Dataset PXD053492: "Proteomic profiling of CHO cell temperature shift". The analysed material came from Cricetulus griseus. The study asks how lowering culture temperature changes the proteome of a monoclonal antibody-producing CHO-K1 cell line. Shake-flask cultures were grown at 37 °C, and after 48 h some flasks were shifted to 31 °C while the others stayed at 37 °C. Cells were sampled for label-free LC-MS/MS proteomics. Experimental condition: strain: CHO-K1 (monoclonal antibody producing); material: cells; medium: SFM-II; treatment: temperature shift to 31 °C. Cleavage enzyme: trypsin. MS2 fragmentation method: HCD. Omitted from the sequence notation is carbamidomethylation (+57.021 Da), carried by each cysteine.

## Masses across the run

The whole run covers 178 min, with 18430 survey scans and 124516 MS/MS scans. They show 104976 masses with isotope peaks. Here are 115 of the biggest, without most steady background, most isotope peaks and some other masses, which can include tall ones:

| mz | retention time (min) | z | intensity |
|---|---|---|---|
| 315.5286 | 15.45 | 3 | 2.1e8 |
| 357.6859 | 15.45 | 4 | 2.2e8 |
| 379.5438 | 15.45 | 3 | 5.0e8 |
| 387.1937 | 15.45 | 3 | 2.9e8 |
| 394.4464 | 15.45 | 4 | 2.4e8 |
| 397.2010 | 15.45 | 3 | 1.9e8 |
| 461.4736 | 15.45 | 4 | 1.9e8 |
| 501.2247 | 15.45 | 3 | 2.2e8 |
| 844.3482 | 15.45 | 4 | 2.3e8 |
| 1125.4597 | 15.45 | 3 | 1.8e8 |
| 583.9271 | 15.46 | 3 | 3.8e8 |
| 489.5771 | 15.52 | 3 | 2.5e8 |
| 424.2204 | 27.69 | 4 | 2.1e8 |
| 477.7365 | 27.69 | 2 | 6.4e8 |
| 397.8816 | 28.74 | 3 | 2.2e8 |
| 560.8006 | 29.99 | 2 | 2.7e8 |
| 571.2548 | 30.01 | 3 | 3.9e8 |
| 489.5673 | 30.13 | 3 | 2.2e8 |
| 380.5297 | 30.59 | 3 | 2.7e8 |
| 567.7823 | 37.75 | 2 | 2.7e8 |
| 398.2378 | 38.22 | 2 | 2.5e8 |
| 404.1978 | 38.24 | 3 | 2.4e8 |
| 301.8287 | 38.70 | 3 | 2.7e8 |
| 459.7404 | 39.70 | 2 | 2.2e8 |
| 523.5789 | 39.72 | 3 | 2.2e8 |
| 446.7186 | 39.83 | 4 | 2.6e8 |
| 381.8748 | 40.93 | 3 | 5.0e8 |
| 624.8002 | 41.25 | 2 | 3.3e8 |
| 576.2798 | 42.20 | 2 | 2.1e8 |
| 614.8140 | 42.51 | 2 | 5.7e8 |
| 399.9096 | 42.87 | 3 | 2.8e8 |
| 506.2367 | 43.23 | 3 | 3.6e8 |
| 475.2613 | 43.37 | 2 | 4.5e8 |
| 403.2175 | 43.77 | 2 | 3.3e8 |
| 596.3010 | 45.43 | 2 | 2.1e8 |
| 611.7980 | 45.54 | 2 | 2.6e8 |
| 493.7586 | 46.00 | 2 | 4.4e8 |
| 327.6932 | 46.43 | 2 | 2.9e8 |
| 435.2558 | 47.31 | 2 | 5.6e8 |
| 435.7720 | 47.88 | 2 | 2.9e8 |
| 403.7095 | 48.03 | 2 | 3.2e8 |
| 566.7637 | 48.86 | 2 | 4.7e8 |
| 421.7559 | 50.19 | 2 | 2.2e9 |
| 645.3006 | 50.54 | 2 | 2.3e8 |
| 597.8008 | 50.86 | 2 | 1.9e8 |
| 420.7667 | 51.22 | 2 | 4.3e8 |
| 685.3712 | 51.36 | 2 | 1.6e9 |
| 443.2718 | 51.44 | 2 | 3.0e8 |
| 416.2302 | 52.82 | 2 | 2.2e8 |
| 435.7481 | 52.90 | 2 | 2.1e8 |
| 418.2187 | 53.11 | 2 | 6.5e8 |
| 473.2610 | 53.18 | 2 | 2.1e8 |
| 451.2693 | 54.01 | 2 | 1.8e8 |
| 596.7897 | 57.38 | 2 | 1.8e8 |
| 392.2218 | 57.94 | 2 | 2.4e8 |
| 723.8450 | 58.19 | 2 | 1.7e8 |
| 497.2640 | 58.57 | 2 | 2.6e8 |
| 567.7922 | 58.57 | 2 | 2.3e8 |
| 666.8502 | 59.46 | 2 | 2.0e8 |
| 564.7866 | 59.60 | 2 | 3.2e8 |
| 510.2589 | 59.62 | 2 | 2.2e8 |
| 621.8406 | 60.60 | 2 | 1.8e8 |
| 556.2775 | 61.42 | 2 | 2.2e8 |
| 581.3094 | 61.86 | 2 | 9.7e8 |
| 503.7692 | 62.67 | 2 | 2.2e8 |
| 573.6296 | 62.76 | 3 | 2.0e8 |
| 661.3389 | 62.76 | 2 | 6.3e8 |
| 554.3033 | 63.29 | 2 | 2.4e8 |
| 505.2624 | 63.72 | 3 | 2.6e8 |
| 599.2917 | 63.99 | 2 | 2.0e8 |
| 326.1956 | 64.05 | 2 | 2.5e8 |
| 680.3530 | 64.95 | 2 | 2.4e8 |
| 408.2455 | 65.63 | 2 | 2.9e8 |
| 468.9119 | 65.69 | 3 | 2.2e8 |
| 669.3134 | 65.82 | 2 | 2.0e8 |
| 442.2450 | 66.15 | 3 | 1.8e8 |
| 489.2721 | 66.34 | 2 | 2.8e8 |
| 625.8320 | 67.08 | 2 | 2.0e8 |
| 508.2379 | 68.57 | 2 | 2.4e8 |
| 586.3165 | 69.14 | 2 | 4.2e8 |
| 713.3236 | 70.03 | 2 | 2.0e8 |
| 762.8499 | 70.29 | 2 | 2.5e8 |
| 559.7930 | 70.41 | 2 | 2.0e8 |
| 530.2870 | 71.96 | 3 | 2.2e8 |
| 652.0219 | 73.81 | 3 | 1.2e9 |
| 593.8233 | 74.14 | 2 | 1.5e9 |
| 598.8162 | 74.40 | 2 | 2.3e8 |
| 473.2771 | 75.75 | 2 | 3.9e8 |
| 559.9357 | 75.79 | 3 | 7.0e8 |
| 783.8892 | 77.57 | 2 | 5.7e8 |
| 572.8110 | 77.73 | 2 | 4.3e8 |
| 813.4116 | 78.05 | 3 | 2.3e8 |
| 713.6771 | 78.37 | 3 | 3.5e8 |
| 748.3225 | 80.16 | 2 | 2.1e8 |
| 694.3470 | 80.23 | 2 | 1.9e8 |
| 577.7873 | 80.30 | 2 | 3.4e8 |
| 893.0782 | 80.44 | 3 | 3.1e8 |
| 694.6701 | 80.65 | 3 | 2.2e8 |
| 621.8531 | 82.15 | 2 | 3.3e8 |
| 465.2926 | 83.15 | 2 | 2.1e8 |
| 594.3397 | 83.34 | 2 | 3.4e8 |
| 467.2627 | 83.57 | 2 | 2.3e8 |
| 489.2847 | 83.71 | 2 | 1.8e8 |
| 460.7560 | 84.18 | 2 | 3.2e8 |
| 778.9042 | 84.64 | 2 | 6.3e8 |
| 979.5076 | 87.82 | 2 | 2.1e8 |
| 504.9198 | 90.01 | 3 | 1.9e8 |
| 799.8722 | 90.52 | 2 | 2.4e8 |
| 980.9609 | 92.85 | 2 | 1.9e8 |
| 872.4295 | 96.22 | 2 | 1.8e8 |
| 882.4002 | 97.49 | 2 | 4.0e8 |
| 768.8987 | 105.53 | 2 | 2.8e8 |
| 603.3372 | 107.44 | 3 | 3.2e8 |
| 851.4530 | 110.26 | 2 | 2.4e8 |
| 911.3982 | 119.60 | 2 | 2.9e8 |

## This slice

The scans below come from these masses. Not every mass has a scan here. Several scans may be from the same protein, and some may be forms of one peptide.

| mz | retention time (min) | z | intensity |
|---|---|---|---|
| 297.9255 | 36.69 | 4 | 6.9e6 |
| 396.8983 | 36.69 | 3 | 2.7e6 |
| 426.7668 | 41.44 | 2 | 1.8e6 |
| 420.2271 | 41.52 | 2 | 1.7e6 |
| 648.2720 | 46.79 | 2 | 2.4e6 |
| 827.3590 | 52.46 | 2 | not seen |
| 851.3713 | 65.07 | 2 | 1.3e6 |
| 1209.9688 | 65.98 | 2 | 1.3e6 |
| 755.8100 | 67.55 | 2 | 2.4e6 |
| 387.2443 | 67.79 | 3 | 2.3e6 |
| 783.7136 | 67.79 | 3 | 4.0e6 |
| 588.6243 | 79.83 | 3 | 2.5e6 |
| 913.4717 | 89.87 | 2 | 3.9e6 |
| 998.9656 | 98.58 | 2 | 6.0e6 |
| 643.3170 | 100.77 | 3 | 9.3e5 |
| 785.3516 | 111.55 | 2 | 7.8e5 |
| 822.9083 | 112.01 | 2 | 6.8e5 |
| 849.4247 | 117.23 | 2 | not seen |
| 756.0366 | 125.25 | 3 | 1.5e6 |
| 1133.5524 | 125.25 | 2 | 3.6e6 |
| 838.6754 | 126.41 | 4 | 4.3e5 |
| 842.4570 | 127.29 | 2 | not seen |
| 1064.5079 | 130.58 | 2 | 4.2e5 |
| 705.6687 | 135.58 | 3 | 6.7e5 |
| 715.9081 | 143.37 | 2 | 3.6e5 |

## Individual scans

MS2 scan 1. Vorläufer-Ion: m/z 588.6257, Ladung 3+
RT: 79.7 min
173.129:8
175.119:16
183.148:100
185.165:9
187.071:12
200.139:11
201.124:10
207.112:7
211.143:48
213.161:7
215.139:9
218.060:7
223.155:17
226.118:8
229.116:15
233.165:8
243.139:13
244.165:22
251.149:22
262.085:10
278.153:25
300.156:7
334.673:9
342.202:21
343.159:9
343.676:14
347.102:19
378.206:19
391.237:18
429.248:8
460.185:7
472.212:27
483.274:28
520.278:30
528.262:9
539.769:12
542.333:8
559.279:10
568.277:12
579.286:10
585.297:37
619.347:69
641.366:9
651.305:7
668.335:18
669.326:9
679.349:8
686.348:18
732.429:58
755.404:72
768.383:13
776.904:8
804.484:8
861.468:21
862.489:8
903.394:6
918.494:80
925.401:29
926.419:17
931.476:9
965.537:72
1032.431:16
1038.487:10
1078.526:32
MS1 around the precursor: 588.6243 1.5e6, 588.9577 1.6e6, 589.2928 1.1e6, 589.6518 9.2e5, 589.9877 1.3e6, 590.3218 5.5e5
Suggested sequence: NKNDLTCGEIVELMK
Confidence: 99%
Close rivals: none found
Source protein: Caspase-3 (CASP 3, C4PFX6)
Fragment annotation: 185.17 = int IV-CO, 187.07 = int GE, 201.12 = int DL-CO, 213.16 = int IV, 215.14 = int LT, 218.06 = int CG, 226.12 = b2-NH3, 229.12 = int DL, 262.09 = int TC, 278.15 = y2, 300.16 = int GEI, 334.67 = b6-H2O++, 342.20 = int EIV, 343.16 = int NDL, 343.68 = b6++, 347.10 = int CGE, 391.24 = y3, 460.19 = int CGEI, 472.21 = b4, 520.28 = y4, 539.77 = y9++, 568.28 = b5-NH3, 585.30 = b5, 619.35 = y5, 668.34 = b6-H2O, 669.33 = b6-NH3, 686.35 = b6, 732.43 = y6, 861.47 = y7, 903.39 = b8, 918.49 = y8, 1032.43 = b9, 1078.53 = y9

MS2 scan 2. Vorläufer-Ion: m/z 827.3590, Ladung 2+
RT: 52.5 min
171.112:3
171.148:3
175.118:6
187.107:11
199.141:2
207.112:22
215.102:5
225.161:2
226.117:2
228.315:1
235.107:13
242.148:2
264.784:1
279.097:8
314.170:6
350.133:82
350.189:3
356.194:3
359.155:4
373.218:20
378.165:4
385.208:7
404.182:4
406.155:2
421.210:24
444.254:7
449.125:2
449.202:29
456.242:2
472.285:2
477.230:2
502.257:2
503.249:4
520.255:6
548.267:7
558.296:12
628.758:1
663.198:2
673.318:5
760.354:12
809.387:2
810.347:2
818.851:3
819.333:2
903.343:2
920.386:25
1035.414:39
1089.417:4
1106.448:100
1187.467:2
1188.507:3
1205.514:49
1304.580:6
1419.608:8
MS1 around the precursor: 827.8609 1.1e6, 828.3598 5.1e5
Suggested sequence: AYDVVADCSDNAPTR
Confidence: 99%
Close rivals: none found
Source protein: Adenylyltransferase and sulfurtransferase MOCS3 (MOCS3, A0A8C2LH35)
Fragment annotation: 171.11 = int VA, 171.15 = int VV-CO, 175.12 = y1, 187.11 = int DV-CO, 199.14 = int VV, 207.11 = a2, 215.10 = int DV, 235.11 = b2, 279.10 = int YD, 314.17 = int DVV, 350.13 = b3, 356.19 = y3-NH3, 373.22 = y3, 378.17 = int YDV, 385.21 = int DVVA, 444.25 = y4, 449.20 = b4, 477.23 = int YDVV, 548.27 = b5, 558.30 = y5, 673.32 = y6, 760.35 = y7, 818.85 = p-NH3++, 920.39 = y8, 1035.41 = y9, 1089.42 = y10-NH3, 1106.45 = y10, 1205.51 = y11, 1304.58 = y12, 1419.61 = y13

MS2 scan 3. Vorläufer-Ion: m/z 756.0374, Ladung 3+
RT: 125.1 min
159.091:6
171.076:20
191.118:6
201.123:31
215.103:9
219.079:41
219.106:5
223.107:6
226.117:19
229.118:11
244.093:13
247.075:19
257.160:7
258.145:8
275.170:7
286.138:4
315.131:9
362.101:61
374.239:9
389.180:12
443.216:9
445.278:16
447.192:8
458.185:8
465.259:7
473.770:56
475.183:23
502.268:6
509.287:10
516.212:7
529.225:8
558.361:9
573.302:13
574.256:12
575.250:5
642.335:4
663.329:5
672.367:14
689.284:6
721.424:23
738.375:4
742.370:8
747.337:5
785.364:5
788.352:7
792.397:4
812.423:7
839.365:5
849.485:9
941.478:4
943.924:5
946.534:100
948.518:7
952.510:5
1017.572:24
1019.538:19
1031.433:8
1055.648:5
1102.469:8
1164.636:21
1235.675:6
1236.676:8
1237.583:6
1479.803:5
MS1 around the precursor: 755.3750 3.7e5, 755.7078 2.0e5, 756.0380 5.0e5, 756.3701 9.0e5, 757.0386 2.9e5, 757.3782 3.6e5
Suggested sequence: DMDLVDVNEAFAPQYLAVQK
Confidence: 99%
Close rivals: none found
Source protein: 3-ketoacyl-CoA thiolase, mitochondrial isoform X2 (Acaa2, A0A8C2LGY3)
Fragment annotation: 201.12 = int DL-CO, 215.10 = int VD, 219.08 = a2, 226.12 = int PQ, 229.12 = int DL, 244.09 = int NE, 247.08 = b2, 257.16 = y2-H2O, 258.15 = y2-NH3, 275.17 = y2, 315.13 = int NEA, 362.10 = b3, 374.24 = y3, 389.18 = int PQY, 443.22 = int DLVD, 445.28 = y4, 447.19 = a4, 458.19 = int DVNE, 465.26 = y8-NH3++, 473.77 = y8++, 475.18 = b4, 502.27 = int PQYL, 509.29 = y9++, 558.36 = y5, 573.30 = int PQYLA, 574.26 = b5, 672.37 = int PQYLAV, 689.28 = b6, 721.42 = y6, 788.35 = b7, 849.49 = y7, 946.53 = y8, 1017.57 = y9, 1031.43 = b9, 1102.47 = b10, 1164.64 = y10, 1235.68 = y11, 1236.68 = y11 13C

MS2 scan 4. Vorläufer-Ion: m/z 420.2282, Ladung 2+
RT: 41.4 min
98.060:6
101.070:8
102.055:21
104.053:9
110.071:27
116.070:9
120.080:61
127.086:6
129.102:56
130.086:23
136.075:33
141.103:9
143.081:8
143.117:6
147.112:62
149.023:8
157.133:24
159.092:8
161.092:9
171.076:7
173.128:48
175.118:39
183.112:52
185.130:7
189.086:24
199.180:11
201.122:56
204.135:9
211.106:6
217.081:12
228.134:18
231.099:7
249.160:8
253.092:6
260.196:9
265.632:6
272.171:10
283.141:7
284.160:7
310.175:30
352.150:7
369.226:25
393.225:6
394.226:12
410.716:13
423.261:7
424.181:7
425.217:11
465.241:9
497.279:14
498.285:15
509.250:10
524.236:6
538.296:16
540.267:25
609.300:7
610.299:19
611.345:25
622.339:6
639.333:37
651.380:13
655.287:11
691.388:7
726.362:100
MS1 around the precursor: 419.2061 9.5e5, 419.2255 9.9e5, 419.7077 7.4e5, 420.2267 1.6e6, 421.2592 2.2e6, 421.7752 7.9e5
Suggested sequence: ISVTEYK
Confidence: 99%
Close rivals: none found
Source protein: Adenylyltransferase and sulfurtransferase MOCS3 (MOCS3, A0A8C2LH35)
Fragment annotation: 102.06 = immonium E, 129.10 = y1-H2O, 130.09 = y1-NH3, 136.08 = immonium Y, 147.11 = y1, 173.13 = a2, 183.11 = b2-H2O, 201.12 = b2, 310.18 = y2, 540.27 = y4, 639.33 = y5, 726.36 = y6

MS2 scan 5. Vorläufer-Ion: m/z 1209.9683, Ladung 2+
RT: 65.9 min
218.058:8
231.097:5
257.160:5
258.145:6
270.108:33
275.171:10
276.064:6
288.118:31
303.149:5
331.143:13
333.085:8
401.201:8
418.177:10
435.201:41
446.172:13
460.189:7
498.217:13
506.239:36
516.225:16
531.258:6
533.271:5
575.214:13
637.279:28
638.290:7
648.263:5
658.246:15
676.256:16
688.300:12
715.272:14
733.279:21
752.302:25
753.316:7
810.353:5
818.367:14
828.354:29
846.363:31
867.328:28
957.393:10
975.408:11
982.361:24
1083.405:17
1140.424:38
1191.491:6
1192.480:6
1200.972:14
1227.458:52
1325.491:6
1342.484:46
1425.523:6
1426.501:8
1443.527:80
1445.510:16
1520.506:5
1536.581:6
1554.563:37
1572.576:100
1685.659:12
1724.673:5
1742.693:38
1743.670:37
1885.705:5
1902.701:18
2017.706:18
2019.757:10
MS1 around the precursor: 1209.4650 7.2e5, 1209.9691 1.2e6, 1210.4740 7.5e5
Suggested sequence: GTELDCGIETDSGTDDDMACQK isolated at M+1
Confidence: 99%
Close rivals: none found
Source protein: Caspase-3 (CASP 3, C4PFX6)
Fragment annotation: 218.06 = int CG, 231.10 = int TE, 257.16 = y2-H2O, 258.15 = y2-NH3, 270.11 = b3-H2O, 275.17 = y2, 276.06 = int DC, 288.12 = b3, 331.14 = int CGI, 333.09 = int DCG, 401.20 = b4, 418.18 = y3-NH3, 435.20 = y3, 446.17 = int LDCG, 498.22 = b5-H2O, 506.24 = y4, 516.23 = b5, 637.28 = y5, 648.26 = a6, 658.25 = b6-H2O, 676.26 = b6, 715.27 = b7-H2O, 733.28 = b7, 752.30 = y6, 818.37 = a8, 828.35 = b8-H2O, 846.36 = b8, 867.33 = y7, 957.39 = b9-H2O, 975.41 = b9, 982.36 = y8, 1083.41 = y9, 1140.42 = y10, 1191.49 = b11, 1200.97 = p-NH3++, 1227.46 = y11, 1342.48 = y12, 1425.52 = y13-H2O, 1426.50 = y13-NH3, 1443.53 = y13, 1554.56 = y14-H2O, 1572.58 = y14, 1685.66 = y15, 1724.67 = y16-H2O, 1742.69 = y16, 1885.71 = y17-NH3, 1902.70 = y17, 2017.71 = y18

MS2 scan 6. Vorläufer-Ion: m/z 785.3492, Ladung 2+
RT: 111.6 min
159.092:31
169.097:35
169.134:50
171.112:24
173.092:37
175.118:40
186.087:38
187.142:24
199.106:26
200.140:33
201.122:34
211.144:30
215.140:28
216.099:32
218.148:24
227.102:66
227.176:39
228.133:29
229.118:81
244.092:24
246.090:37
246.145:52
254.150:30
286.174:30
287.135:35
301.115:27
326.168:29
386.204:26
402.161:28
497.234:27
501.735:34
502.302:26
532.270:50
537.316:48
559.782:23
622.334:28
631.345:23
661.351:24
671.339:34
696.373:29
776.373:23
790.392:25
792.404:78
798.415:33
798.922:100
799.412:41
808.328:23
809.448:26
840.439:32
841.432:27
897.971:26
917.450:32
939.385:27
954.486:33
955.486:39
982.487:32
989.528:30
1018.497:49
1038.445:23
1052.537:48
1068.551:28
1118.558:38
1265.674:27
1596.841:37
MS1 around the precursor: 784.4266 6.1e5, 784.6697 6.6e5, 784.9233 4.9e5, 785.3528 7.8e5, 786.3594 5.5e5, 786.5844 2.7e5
Suggested sequence: FDTGNLCMVTGGANL
Confidence: 75%
Close rivals: none found
Source protein: Small ribosomal subunit protein eS4 (RPS4, P47961), if the peptide is right
Fragment annotation: 228.13 = y2-H2O, 229.12 = y2-NH3, 246.15 = y2, 532.27 = y6, 631.35 = y7, 808.33 = b7, 939.39 = b8, 1038.45 = b9

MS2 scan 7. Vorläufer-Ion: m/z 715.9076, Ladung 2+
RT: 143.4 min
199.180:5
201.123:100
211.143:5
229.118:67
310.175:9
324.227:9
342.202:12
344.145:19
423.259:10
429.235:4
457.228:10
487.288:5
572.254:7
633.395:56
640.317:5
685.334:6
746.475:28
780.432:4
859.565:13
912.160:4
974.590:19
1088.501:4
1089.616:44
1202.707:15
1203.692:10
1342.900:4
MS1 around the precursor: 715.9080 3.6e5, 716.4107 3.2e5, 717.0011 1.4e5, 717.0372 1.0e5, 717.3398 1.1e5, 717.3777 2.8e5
Suggested sequence: DLLDDILPLLYK
Confidence: 99%
Close rivals: none found
Source protein: Cullin-associated NEDD8-dissociated protein 2 isoform X2 (Cand2, A0A9J7K0A8)
Fragment annotation: 201.12 = a2, 211.14 = int LP, 229.12 = b2, 310.18 = y2, 324.23 = int ILP, 342.20 = b3, 344.15 = int LDD, 423.26 = y3, 429.24 = a4, 457.23 = b4, 487.29 = int PLLY, 572.25 = b5, 633.40 = y5, 685.33 = b6, 746.48 = y6, 859.57 = y7, 974.59 = y8, 1089.62 = y9, 1202.71 = y10

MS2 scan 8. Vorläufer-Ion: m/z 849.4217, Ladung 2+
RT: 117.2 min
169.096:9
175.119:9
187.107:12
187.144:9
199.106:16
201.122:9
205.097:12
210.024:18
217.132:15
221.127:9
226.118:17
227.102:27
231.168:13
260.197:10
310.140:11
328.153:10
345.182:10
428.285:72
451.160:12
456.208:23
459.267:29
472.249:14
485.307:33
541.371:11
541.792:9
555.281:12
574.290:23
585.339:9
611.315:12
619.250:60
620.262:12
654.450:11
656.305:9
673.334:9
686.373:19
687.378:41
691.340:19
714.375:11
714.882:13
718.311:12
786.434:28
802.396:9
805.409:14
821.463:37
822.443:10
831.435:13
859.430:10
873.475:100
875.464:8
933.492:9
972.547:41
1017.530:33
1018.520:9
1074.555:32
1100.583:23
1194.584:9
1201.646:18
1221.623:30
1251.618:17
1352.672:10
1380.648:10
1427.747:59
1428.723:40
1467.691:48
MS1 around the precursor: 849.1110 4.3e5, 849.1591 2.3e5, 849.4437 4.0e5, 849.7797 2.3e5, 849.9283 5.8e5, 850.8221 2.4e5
Suggested sequence: VRTDITYPAGFMDVI
Confidence: 90%
Close rivals: none found
Source protein: Small ribosomal subunit protein eS4 (RPS4, P47961)
Fragment annotation: 231.17 = y2, 472.25 = b4, 585.34 = b5, 611.32 = b11++, 686.37 = b6, 831.44 = b7-H2O, 1017.53 = b9, 1074.56 = b10, 1221.62 = b11, 1352.67 = b12, 1467.69 = b13

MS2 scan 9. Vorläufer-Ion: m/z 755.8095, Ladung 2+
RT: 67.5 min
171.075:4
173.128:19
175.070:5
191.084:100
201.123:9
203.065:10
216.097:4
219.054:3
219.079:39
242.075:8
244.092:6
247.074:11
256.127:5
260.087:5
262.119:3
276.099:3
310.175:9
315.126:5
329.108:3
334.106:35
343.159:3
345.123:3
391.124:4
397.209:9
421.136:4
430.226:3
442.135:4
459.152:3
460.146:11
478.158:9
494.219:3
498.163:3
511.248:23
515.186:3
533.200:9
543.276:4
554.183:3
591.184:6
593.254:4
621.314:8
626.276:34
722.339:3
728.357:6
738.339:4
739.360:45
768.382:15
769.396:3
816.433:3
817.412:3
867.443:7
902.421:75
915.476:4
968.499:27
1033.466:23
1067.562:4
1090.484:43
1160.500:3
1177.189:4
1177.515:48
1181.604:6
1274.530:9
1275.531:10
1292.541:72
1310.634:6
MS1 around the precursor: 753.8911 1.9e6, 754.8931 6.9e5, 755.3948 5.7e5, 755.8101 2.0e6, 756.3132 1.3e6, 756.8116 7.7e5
Suggested sequence: SMDSGMYLDNSYK
Confidence: 99%
Close rivals: none found
Source protein: Caspase-3 (CASP 3, C4PFX6)
Fragment annotation: 175.07 = int DS-CO, 191.08 = a2, 203.07 = int DS, 219.08 = b2, 242.08 = int DSG-H2O, 247.07 = int MD, 260.09 = int DSG, 276.10 = int SGM, 310.18 = y2, 334.11 = b3, 343.16 = int LDN, 391.12 = int MDSG, 397.21 = y3, 421.14 = b4, 460.15 = b5-H2O, 478.16 = b5, 494.22 = y4-NH3, 511.25 = y4, 591.18 = b6-H2O, 626.28 = y5, 722.34 = y6-NH3, 739.36 = y6, 902.42 = y7, 1033.47 = y8, 1090.48 = y9, 1177.52 = y10, 1274.53 = y11-H2O, 1275.53 = y11-H2O 13C, 1292.54 = y11

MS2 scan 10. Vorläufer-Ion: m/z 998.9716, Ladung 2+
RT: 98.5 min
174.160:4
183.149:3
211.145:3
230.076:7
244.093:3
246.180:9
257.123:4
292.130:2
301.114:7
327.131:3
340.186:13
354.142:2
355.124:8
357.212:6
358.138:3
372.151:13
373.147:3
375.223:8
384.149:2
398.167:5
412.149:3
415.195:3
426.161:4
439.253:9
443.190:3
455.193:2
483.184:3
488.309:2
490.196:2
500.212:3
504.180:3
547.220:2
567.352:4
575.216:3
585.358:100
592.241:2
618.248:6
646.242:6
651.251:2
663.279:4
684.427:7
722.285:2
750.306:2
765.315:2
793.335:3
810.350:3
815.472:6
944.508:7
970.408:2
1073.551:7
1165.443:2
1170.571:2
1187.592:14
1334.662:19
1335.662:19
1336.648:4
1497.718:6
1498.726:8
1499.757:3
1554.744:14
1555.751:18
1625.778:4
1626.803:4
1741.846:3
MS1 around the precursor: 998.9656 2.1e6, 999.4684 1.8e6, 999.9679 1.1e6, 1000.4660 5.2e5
Suggested sequence: AANDAGYFNEEMVPIEVK
Confidence: 90%
Close rivals: none found
Source protein: 3-ketoacyl-CoA thiolase, mitochondrial isoform X2 (Acaa2, A0A8C2LGY3)
Fragment annotation: 183.15 = int PI-CO, 211.15 = int PI, 230.08 = int ND, 244.09 = int NE, 246.18 = y2, 257.12 = b3, 292.13 = int AGY, 301.11 = int AND, 340.19 = int PIE, 354.14 = b4-H2O, 355.12 = b4-NH3, 357.21 = y3-H2O, 372.15 = b4, 375.22 = y3, 415.20 = a5, 426.16 = b5-NH3, 439.25 = int VPIE, 443.19 = b5, 483.18 = b6-NH3, 488.31 = y4, 500.21 = b6, 567.35 = y5-H2O, 585.36 = y5, 646.24 = b7-NH3, 663.28 = b7, 684.43 = y6, 815.47 = y7, 944.51 = y8, 1073.55 = y9, 1165.44 = b11-NH3, 1170.57 = y10-NH3, 1187.59 = y10, 1334.66 = y11, 1335.66 = y11 13C, 1497.72 = y12, 1498.73 = y12 13C, 1554.74 = y13, 1555.75 = y13 13C, 1625.78 = y14

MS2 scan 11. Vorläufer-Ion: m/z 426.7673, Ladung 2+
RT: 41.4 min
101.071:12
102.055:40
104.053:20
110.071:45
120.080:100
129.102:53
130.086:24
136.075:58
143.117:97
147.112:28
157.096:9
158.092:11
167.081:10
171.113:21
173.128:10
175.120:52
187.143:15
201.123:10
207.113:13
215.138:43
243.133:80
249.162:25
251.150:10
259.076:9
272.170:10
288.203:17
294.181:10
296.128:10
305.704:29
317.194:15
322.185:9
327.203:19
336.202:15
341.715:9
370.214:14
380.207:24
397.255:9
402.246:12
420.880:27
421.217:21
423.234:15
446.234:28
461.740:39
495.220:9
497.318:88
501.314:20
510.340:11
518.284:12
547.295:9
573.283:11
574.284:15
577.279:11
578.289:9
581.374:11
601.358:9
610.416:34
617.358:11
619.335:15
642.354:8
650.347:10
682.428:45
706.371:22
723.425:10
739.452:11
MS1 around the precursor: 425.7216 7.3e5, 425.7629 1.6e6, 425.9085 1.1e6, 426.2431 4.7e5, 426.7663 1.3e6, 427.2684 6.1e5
Suggested sequence: LELPKPR
Confidence: 95%
Close rivals: none found
Source protein: AN1-type zinc finger protein 1 (Zfand1, A0A9J7FA77)
Fragment annotation: 102.06 = immonium E, 158.09 = y1-NH3, 175.12 = y1, 215.14 = a2, 243.13 = b2, 249.16 = y4++, 272.17 = y2, 305.70 = y5++, 497.32 = y4, 581.37 = b5, 739.45 = y6

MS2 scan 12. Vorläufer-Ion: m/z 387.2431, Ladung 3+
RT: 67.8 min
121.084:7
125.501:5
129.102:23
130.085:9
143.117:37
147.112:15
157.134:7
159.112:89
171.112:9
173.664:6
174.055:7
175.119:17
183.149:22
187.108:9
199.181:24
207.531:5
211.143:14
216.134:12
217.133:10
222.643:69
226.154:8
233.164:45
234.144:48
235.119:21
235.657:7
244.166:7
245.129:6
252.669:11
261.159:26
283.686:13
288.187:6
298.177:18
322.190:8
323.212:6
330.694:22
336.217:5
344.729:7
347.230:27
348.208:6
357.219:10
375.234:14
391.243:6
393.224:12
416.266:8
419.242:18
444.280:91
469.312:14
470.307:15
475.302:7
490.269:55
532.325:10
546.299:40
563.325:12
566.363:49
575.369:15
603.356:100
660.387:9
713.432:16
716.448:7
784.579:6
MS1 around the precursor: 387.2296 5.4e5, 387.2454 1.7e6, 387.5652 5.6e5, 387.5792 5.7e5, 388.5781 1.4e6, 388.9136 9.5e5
Suggested sequence: LPHALAIPLSK
Confidence: 99%
Close rivals: none found
Source protein: Adenylyltransferase and sulfurtransferase MOCS3 (MOCS3, A0A8C2LH35)
Fragment annotation: 129.10 = y1-H2O, 130.09 = y1-NH3, 147.11 = y1, 183.15 = a2, 211.14 = b2, 216.13 = y2-H2O, 222.64 = y4++, 234.14 = y2, 298.18 = int PLS, 322.19 = int HAL, 347.23 = y3, 348.21 = b3, 391.24 = a4, 393.22 = int HALA, 419.24 = b4, 444.28 = y4, 475.30 = y9++, 532.33 = b5, 575.37 = a6, 603.36 = b6, 716.45 = b7

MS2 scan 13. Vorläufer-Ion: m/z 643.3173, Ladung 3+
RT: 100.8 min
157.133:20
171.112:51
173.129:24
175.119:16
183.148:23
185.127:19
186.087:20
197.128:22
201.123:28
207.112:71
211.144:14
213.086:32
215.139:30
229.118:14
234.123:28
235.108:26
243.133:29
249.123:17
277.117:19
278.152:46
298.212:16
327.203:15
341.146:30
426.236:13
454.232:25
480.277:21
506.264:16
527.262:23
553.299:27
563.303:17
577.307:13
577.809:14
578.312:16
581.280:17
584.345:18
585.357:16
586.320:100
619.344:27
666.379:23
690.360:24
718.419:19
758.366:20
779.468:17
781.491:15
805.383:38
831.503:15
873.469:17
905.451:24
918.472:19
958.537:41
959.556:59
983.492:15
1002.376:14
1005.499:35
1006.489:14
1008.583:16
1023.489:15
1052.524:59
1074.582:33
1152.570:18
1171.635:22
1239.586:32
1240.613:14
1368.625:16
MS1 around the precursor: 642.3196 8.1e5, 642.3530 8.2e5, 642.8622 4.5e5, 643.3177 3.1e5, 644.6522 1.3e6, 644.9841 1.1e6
Suggested sequence: VAIEFESFSLDSTFHAK
Confidence: 99%
Close rivals: none found
Source protein: Caspase-3 (CASP 3, C4PFX6)
Fragment annotation: 171.11 = b2, 201.12 = y2-NH3, 243.13 = y4-NH3++, 690.36 = y6, 758.37 = y13++, 805.38 = y7, 905.45 = b8-H2O, 918.47 = y8, 1005.50 = y9, 1152.57 = y10, 1239.59 = y11, 1368.63 = y12
Likely co-fragmented peptide: IPDQLVILDMK, 2+, precursor 642.86. Ions: 211.14 = b2, 278.15 = y2, 454.23 = b4, 506.26 = y4, 619.34 = y5, 666.38 = b6, 718.42 = y6, 779.47 = b7, 831.50 = y7, 959.56 = y8, 1074.58 = y9, 1171.64 = y10

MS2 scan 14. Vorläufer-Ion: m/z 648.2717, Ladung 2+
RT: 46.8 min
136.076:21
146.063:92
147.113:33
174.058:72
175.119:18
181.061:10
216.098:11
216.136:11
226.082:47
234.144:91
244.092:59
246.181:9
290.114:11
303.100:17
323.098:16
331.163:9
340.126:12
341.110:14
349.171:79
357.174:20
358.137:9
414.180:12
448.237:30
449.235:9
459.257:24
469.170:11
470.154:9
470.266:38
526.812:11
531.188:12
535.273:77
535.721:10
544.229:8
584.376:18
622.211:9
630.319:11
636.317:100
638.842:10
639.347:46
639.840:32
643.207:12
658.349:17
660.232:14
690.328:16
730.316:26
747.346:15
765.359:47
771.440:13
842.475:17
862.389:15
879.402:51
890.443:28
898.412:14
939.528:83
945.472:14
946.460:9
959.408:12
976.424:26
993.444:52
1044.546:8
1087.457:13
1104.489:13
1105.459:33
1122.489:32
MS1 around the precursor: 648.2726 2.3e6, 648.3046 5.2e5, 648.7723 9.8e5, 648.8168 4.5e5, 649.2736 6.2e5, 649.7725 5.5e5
Suggested sequence: (+42.01)-MENNETSVDSK
Confidence: 99%
Close rivals: none found
Source protein: Caspase-3 (CASP 3, C4PFX6)
Fragment annotation: 146.06 = a1, 147.11 = y1, 174.06 = b1, 216.10 = int EN-CO, 216.14 = y2-H2O, 226.08 = int EN-H2O, 234.14 = y2, 244.09 = int EN, 303.10 = b2, 331.16 = y3-H2O, 340.13 = int ENN-H2O, 349.17 = y3, 358.14 = int ENN, 448.24 = y4, 531.19 = b4, 535.27 = y5, 636.32 = y6, 643.21 = b5-NH3, 660.23 = b5, 747.35 = y7-H2O, 765.36 = y7, 879.40 = y8, 976.42 = y9-NH3, 993.44 = y9, 1104.49 = y10-H2O, 1105.46 = y10-NH3, 1122.49 = y10

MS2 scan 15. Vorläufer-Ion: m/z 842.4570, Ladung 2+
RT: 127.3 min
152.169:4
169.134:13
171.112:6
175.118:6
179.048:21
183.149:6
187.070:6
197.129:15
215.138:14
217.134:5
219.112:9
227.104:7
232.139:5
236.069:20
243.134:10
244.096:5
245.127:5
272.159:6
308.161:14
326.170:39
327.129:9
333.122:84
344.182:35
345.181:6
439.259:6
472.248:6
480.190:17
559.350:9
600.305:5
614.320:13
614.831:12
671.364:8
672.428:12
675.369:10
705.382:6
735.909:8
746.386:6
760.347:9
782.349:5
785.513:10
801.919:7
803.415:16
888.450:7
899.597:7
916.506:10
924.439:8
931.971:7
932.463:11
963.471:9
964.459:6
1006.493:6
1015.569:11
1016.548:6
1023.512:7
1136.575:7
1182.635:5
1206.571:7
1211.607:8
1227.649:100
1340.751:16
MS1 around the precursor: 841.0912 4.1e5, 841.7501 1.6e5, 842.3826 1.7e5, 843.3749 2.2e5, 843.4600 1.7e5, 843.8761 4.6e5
Suggested sequence: ELTIPNDLIGCIIGR
Confidence: 99%
Close rivals: none found
Source protein: Poly(RC)-binding protein 2 isoform X1 (Pcbp2, A0A9J7GRG9)
Fragment annotation: 175.12 = y1, 215.14 = a2, 232.14 = y2, 243.13 = b2, 326.17 = b3-H2O, 327.13 = int PND, 344.18 = b3, 439.26 = b4-H2O, 614.32 = y11++, 675.37 = y6, 1016.55 = y9, 1227.65 = y11, 1340.75 = y12

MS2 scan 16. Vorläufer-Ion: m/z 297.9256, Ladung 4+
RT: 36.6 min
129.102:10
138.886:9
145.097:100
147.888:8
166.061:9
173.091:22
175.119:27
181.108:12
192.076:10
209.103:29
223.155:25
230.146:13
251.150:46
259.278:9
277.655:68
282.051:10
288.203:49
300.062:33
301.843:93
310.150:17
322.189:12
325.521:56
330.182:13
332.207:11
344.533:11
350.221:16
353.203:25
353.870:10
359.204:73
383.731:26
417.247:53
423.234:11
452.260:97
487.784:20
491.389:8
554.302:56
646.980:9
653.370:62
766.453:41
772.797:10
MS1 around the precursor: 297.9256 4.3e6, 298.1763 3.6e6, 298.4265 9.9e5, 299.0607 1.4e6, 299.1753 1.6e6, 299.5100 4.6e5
Suggested sequence: ITAHLVHELR
Confidence: 99%
Close rivals: none found
Source protein: 3-ketoacyl-CoA thiolase, mitochondrial isoform X2 (Acaa2, A0A8C2LGY3)
Fragment annotation: 145.10 = int TA-CO, 173.09 = int TA, 175.12 = y1, 181.11 = int AH-CO, 209.10 = int AH, 223.16 = int HL-CO, 251.15 = int HL, 277.66 = y4++, 288.20 = y2, 301.84 = y7+++, 310.15 = int TAH, 322.19 = int AHL, 325.52 = y8+++, 350.22 = int HLV, 359.20 = y9+++, 383.73 = y6++, 417.25 = y3, 423.23 = b4, 452.26 = y7++, 554.30 = y4, 653.37 = y5, 766.45 = y6

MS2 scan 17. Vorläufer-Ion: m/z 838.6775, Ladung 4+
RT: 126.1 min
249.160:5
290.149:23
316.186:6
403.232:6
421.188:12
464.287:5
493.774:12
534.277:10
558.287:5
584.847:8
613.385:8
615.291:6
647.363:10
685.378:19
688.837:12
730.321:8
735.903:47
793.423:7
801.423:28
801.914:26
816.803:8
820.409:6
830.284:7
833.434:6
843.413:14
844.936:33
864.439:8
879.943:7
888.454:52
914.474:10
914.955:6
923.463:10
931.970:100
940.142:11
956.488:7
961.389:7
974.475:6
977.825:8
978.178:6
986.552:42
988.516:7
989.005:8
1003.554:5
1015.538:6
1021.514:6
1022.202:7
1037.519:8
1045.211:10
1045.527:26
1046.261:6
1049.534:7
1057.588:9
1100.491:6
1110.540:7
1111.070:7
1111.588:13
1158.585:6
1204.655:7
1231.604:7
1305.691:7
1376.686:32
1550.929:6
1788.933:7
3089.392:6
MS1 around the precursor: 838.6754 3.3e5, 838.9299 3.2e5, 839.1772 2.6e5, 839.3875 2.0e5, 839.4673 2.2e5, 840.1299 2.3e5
Suggested sequence: AFAMIIDKLEEDISSSMTNSTAASRPPVTLR
Confidence: 99%
Close rivals: none found
Source protein: Poly(RC)-binding protein 2 isoform X1 (Pcbp2, A0A9J7GRG9)
Fragment annotation: 290.15 = b3, 421.19 = b4, 493.77 = b9-NH3++, 534.28 = b5, 558.29 = b10-NH3++, 584.85 = y11++, 647.36 = b6, 685.38 = y13++, 688.84 = b12++, 735.90 = y14++, 801.42 = y15++, 844.94 = y16++, 879.94 = y17-NH3++, 888.45 = y17++, 923.46 = y18-NH3++, 931.97 = y18++, 940.14 = y26+++, 977.83 = y27+++, 986.55 = b9-NH3, 988.52 = y19++, 1003.55 = b9, 1021.51 = y28+++, 1037.52 = y20-NH3++, 1045.21 = y29+++, 1110.54 = y21++, 1231.60 = y23++, 1376.69 = b12

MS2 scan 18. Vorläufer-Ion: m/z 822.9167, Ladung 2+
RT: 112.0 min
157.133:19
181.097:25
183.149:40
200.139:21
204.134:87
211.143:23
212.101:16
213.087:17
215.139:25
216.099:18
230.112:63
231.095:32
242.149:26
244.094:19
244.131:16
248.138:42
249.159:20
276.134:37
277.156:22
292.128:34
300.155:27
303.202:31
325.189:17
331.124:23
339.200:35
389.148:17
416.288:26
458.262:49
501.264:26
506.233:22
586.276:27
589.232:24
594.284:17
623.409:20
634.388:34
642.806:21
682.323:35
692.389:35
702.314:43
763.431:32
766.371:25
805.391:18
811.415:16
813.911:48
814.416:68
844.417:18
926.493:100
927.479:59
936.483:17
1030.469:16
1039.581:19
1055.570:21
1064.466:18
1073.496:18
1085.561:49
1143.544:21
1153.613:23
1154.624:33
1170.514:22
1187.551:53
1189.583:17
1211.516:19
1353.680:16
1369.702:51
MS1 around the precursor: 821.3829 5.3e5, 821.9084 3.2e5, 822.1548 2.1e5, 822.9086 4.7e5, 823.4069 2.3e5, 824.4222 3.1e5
Suggested sequence: QFSENIYEAFLVGK
Confidence: 99%
Close rivals: none found
Source protein: ATP-dependent RNA helicase DHX30 (Dhx30, A0A8C2M596)
Fragment annotation: 204.13 = y2, 248.14 = a2, 276.13 = b2, 303.20 = y3, 331.12 = int SEN, 416.29 = y4, 589.23 = b5-NH3, 634.39 = y6, 702.31 = b6-NH3, 763.43 = y7, 813.91 = p-H2O++, 814.42 = p-NH3++, 926.49 = y8, 1039.58 = y9, 1064.47 = b9-H2O, 1153.61 = y10, 1211.52 = b10-H2O, 1369.70 = y12

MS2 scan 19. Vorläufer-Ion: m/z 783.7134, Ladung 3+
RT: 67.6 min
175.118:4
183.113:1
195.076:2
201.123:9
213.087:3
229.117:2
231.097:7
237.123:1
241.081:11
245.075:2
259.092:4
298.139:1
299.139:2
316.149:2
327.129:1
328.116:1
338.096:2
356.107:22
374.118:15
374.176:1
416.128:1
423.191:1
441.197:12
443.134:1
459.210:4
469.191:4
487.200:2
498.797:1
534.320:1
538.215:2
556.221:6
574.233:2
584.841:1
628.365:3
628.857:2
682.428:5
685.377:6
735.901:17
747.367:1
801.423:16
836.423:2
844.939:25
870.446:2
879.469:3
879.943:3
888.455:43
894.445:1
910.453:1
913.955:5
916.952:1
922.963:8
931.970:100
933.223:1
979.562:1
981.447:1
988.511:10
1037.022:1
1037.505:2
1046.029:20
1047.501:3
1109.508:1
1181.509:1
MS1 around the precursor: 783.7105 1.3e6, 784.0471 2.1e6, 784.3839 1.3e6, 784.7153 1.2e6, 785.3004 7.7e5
Relative to scan 17, the neutral mass is about 1002.56 Da lighter. The peaks in common include that scan's y11++, y13++, y14++, y15++, y16++, y17++, y18++ and y19++. Shifted by that mass: scan 17's b12 to 374.12 (b3 here).
Suggested sequence: EEDISSSMTNSTAASRPPVTLR
Confidence: 99%
Close rivals: none found
Source protein: Poly(RC)-binding protein 2 isoform X1 (Pcbp2, A0A9J7GRG9)
Fragment annotation: 175.12 = y1, 183.11 = int IS-H2O, 201.12 = int IS, 229.12 = int DI, 231.10 = a2, 241.08 = b2-H2O, 245.08 = int ED, 259.09 = b2, 298.14 = int DIS-H2O, 316.15 = int DIS, 356.11 = b3-H2O, 374.12 = b3, 459.21 = a4, 469.19 = b4-H2O, 487.20 = b4, 498.80 = y9++, 534.32 = y10++, 556.22 = b5-H2O, 574.23 = b5, 584.84 = y11++, 682.43 = y6, 685.38 = y13++, 735.90 = y14++, 801.42 = y15++, 836.42 = y16-NH3++, 844.94 = y16++, 879.94 = y17-NH3++, 888.46 = y17++, 922.96 = y18-H2O++, 931.97 = y18++, 979.56 = y9-NH3, 988.51 = y19++, 1037.02 = y20-H2O++, 1037.51 = y20-NH3++, 1046.03 = y20++

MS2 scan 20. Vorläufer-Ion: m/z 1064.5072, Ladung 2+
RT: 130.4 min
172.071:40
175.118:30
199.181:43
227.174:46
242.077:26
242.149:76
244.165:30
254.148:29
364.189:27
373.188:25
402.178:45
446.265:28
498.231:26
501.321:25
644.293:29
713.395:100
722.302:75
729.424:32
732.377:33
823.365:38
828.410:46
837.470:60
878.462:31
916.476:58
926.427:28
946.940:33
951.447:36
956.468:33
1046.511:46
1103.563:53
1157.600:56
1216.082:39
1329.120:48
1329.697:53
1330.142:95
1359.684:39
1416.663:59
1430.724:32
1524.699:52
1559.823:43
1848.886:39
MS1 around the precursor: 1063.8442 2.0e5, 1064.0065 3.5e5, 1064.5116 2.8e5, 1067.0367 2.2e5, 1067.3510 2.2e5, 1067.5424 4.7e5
Suggested sequence: SYIAEFMESLQDPDLNVR isolated at M+1
Confidence: 90%
Close rivals: none found
Source protein: Cullin-associated NEDD8-dissociated protein 2 isoform X2 (Cand2, A0A9J7K0A8)
Fragment annotation: 175.12 = y1, 364.19 = b3, 501.32 = y4, 713.40 = y6, 828.41 = y7, 956.47 = y8, 1416.66 = y12

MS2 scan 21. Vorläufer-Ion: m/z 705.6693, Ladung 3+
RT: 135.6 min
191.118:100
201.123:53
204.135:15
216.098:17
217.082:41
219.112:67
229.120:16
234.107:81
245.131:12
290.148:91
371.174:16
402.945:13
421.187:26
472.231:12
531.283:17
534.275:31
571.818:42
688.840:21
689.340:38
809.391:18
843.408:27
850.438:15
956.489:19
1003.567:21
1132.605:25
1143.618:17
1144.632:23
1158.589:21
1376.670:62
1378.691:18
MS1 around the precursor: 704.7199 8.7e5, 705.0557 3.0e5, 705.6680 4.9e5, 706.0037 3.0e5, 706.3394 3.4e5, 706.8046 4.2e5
Relative to scan 17, the neutral mass is about 1236.69 Da lighter. Recurring here: that scan's b3, b4, b5, b9, b12 and b12++.
Suggested sequence: AFAMIIDKLEEDISSSMTN
Confidence: 90%
Close rivals: none found
Source protein: Poly(RC)-binding protein 2 isoform X1 (Pcbp2, A0A9J7GRG9)
Fragment annotation: 191.12 = a2, 201.12 = int IS, 216.10 = y2-H2O, 217.08 = y2-NH3, 219.11 = b2, 229.12 = int ID, 234.11 = y2, 245.13 = int MI, 290.15 = b3, 421.19 = b4, 534.28 = b5, 688.84 = b12++, 1003.57 = b9, 1132.61 = b10, 1376.67 = b12

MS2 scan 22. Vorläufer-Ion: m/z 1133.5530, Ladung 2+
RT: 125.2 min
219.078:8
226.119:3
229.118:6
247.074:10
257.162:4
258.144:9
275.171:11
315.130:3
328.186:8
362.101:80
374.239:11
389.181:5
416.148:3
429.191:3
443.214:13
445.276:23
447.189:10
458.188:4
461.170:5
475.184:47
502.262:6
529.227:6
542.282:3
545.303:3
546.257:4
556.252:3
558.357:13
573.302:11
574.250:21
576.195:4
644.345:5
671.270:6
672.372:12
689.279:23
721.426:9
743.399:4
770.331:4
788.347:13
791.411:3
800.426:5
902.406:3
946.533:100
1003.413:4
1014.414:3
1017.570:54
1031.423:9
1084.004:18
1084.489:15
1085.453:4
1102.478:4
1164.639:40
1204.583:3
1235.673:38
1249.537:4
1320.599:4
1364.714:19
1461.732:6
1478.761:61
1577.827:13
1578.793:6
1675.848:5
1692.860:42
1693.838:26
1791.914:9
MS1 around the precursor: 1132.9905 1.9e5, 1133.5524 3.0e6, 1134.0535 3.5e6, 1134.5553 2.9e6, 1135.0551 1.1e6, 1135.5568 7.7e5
The same neutral mass as scan 3, in a different charge state and at about the same time. Recurring here: that scan's y3, y4, y5, y6, y8, y9, y10 and y11.
Suggested sequence: DMDLVDVNEAFAPQYLAVQK
Confidence: 99%
Close rivals: none found
Source protein: 3-ketoacyl-CoA thiolase, mitochondrial isoform X2 (Acaa2, A0A8C2LGY3)
Fragment annotation: 219.08 = a2, 226.12 = int PQ, 229.12 = int DL, 247.07 = b2, 257.16 = y2-H2O, 258.14 = y2-NH3, 275.17 = y2, 315.13 = int NEA, 328.19 = int DLV, 362.10 = b3, 374.24 = y3, 389.18 = int PQY, 443.21 = int DLVD, 445.28 = y4, 447.19 = a4, 458.19 = int DVNE, 475.18 = b4, 502.26 = int PQYL, 546.26 = a5, 558.36 = y5, 573.30 = int PQYLA, 574.25 = b5, 671.27 = b6-H2O, 672.37 = int PQYLAV, 689.28 = b6, 721.43 = y6, 770.33 = b7-H2O, 788.35 = b7, 946.53 = y8, 1014.41 = b9-NH3, 1017.57 = y9, 1031.42 = b9, 1102.48 = b10, 1164.64 = y10, 1235.67 = y11, 1249.54 = b11, 1364.71 = y12, 1461.73 = y13-NH3, 1478.76 = y13, 1577.83 = y14, 1692.86 = y15, 1791.91 = y16

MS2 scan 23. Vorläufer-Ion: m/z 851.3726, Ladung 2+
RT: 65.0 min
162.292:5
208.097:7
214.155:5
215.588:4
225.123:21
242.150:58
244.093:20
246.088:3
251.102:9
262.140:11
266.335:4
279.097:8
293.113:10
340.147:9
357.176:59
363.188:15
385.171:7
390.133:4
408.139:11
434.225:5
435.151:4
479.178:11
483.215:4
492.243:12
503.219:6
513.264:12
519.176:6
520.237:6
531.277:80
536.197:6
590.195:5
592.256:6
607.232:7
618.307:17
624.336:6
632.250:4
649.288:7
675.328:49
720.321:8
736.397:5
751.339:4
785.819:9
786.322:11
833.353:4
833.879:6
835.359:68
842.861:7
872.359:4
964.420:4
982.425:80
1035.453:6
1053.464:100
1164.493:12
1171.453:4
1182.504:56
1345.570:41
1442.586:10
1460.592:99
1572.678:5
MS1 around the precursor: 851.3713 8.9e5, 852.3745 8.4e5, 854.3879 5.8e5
Suggested sequence: LQDYEAFCGSPATDK
Confidence: 99%
Close rivals: none found
Source protein: Adenylyltransferase and sulfurtransferase MOCS3 (MOCS3, A0A8C2LH35)
Fragment annotation: 214.16 = a2, 225.12 = b2-NH3, 242.15 = b2, 244.09 = int QD, 251.10 = int DY-CO, 262.14 = y2, 279.10 = int DY, 293.11 = int YE, 340.15 = b3-NH3, 357.18 = b3, 363.19 = y3, 385.17 = int PATD, 408.14 = int DYE, 434.23 = y4, 479.18 = int DYEA, 492.24 = a4, 503.22 = b4-NH3, 513.26 = y5-H2O, 520.24 = b4, 531.28 = y5, 536.20 = int QDYE, 618.31 = y6, 632.25 = b5-NH3, 649.29 = b5, 675.33 = y7, 720.32 = b6, 785.82 = y14-H2O++, 786.32 = y14-NH3++, 835.36 = y8, 842.86 = p-NH3++, 964.42 = y9-H2O, 982.43 = y9, 1035.45 = y10-H2O, 1053.46 = y10, 1164.49 = y11-H2O, 1171.45 = b10, 1182.50 = y11, 1345.57 = y12, 1442.59 = y13-H2O, 1460.59 = y13

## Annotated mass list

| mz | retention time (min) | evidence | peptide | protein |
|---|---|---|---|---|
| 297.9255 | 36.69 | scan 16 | ITAHLVHELR | Acaa2 |
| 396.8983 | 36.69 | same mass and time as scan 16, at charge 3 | ITAHLVHELR | Acaa2 |
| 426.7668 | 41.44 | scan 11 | LELPKPR | Zfand1 |
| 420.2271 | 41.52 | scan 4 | ISVTEYK | MOCS3 |
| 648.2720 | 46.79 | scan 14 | (+42.01)-MENNETSVDSK | CASP 3 |
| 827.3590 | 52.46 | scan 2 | AYDVVADCSDNAPTR | MOCS3 |
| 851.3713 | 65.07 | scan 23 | LQDYEAFCGSPATDK | MOCS3 |
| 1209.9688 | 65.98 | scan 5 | GTELDCGIETDSGTDDDMACQK isolated at M+1 | CASP 3 |
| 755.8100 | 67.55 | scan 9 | SMDSGMYLDNSYK | CASP 3 |
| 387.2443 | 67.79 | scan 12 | LPHALAIPLSK | MOCS3 |
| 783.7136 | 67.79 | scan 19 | EEDISSSMTNSTAASRPPVTLR | Pcbp2 |
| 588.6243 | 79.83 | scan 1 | NKNDLTCGEIVELMK | CASP 3 |
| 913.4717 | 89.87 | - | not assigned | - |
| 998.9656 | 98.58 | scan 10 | AANDAGYFNEEMVPIEVK | Acaa2 |
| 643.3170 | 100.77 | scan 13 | VAIEFESFSLDSTFHAK | CASP 3 |
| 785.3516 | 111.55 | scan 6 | FDTGNLCMVTGGANL (uncertain) | RPS4, if the peptide is right |
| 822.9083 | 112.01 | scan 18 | QFSENIYEAFLVGK | Dhx30 |
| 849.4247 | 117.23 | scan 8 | VRTDITYPAGFMDVI | RPS4 |
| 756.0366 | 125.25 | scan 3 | DMDLVDVNEAFAPQYLAVQK | Acaa2 |
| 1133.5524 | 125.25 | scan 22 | DMDLVDVNEAFAPQYLAVQK | Acaa2 |
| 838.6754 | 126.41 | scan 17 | AFAMIIDKLEEDISSSMTNSTAASRPPVTLR | Pcbp2 |
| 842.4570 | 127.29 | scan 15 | ELTIPNDLIGCIIGR | Pcbp2 |
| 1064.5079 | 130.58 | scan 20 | SYIAEFMESLQDPDLNVR isolated at M+1 | Cand2 |
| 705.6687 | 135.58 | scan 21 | AFAMIIDKLEEDISSSMTN | Pcbp2 |
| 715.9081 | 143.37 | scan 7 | DLLDDILPLLYK | Cand2 |

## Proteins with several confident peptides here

- Scans 1, 5, 9, 13 and 14: 5 peptides of Caspase-3 (CASP 3, C4PFX6). These scans cover residues 1-11, 26-38, 87-101, 165-186 and 243-259 of its 277 residues.
- Scans 2, 4, 12 and 23: 4 peptides of Adenylyltransferase and sulfurtransferase MOCS3 (MOCS3, A0A8C2LH35). These scans cover residues 173-187, 310-324, 337-343 and 368-378 of its 461 residues.
- Scans 3, 10, 16 and 22: 3 peptides of 3-ketoacyl-CoA thiolase, mitochondrial isoform X2 (Acaa2, A0A8C2LGY3). These scans cover residues 192-209, 313-332 and 361-370 of its 397 residues.
- Scans 7 and 20: 2 peptides of Cullin-associated NEDD8-dissociated protein 2 isoform X2 (Cand2, A0A9J7K0A8). These scans cover residues 1011-1028 and 1048-1059 of its 1236 residues.
- Scans 15, 17, 19 and 21: 4 peptides of Poly(RC)-binding protein 2 isoform X1 (Pcbp2, A0A9J7GRG9). These scans cover residues 71-101 and 292-306 of its 471 residues.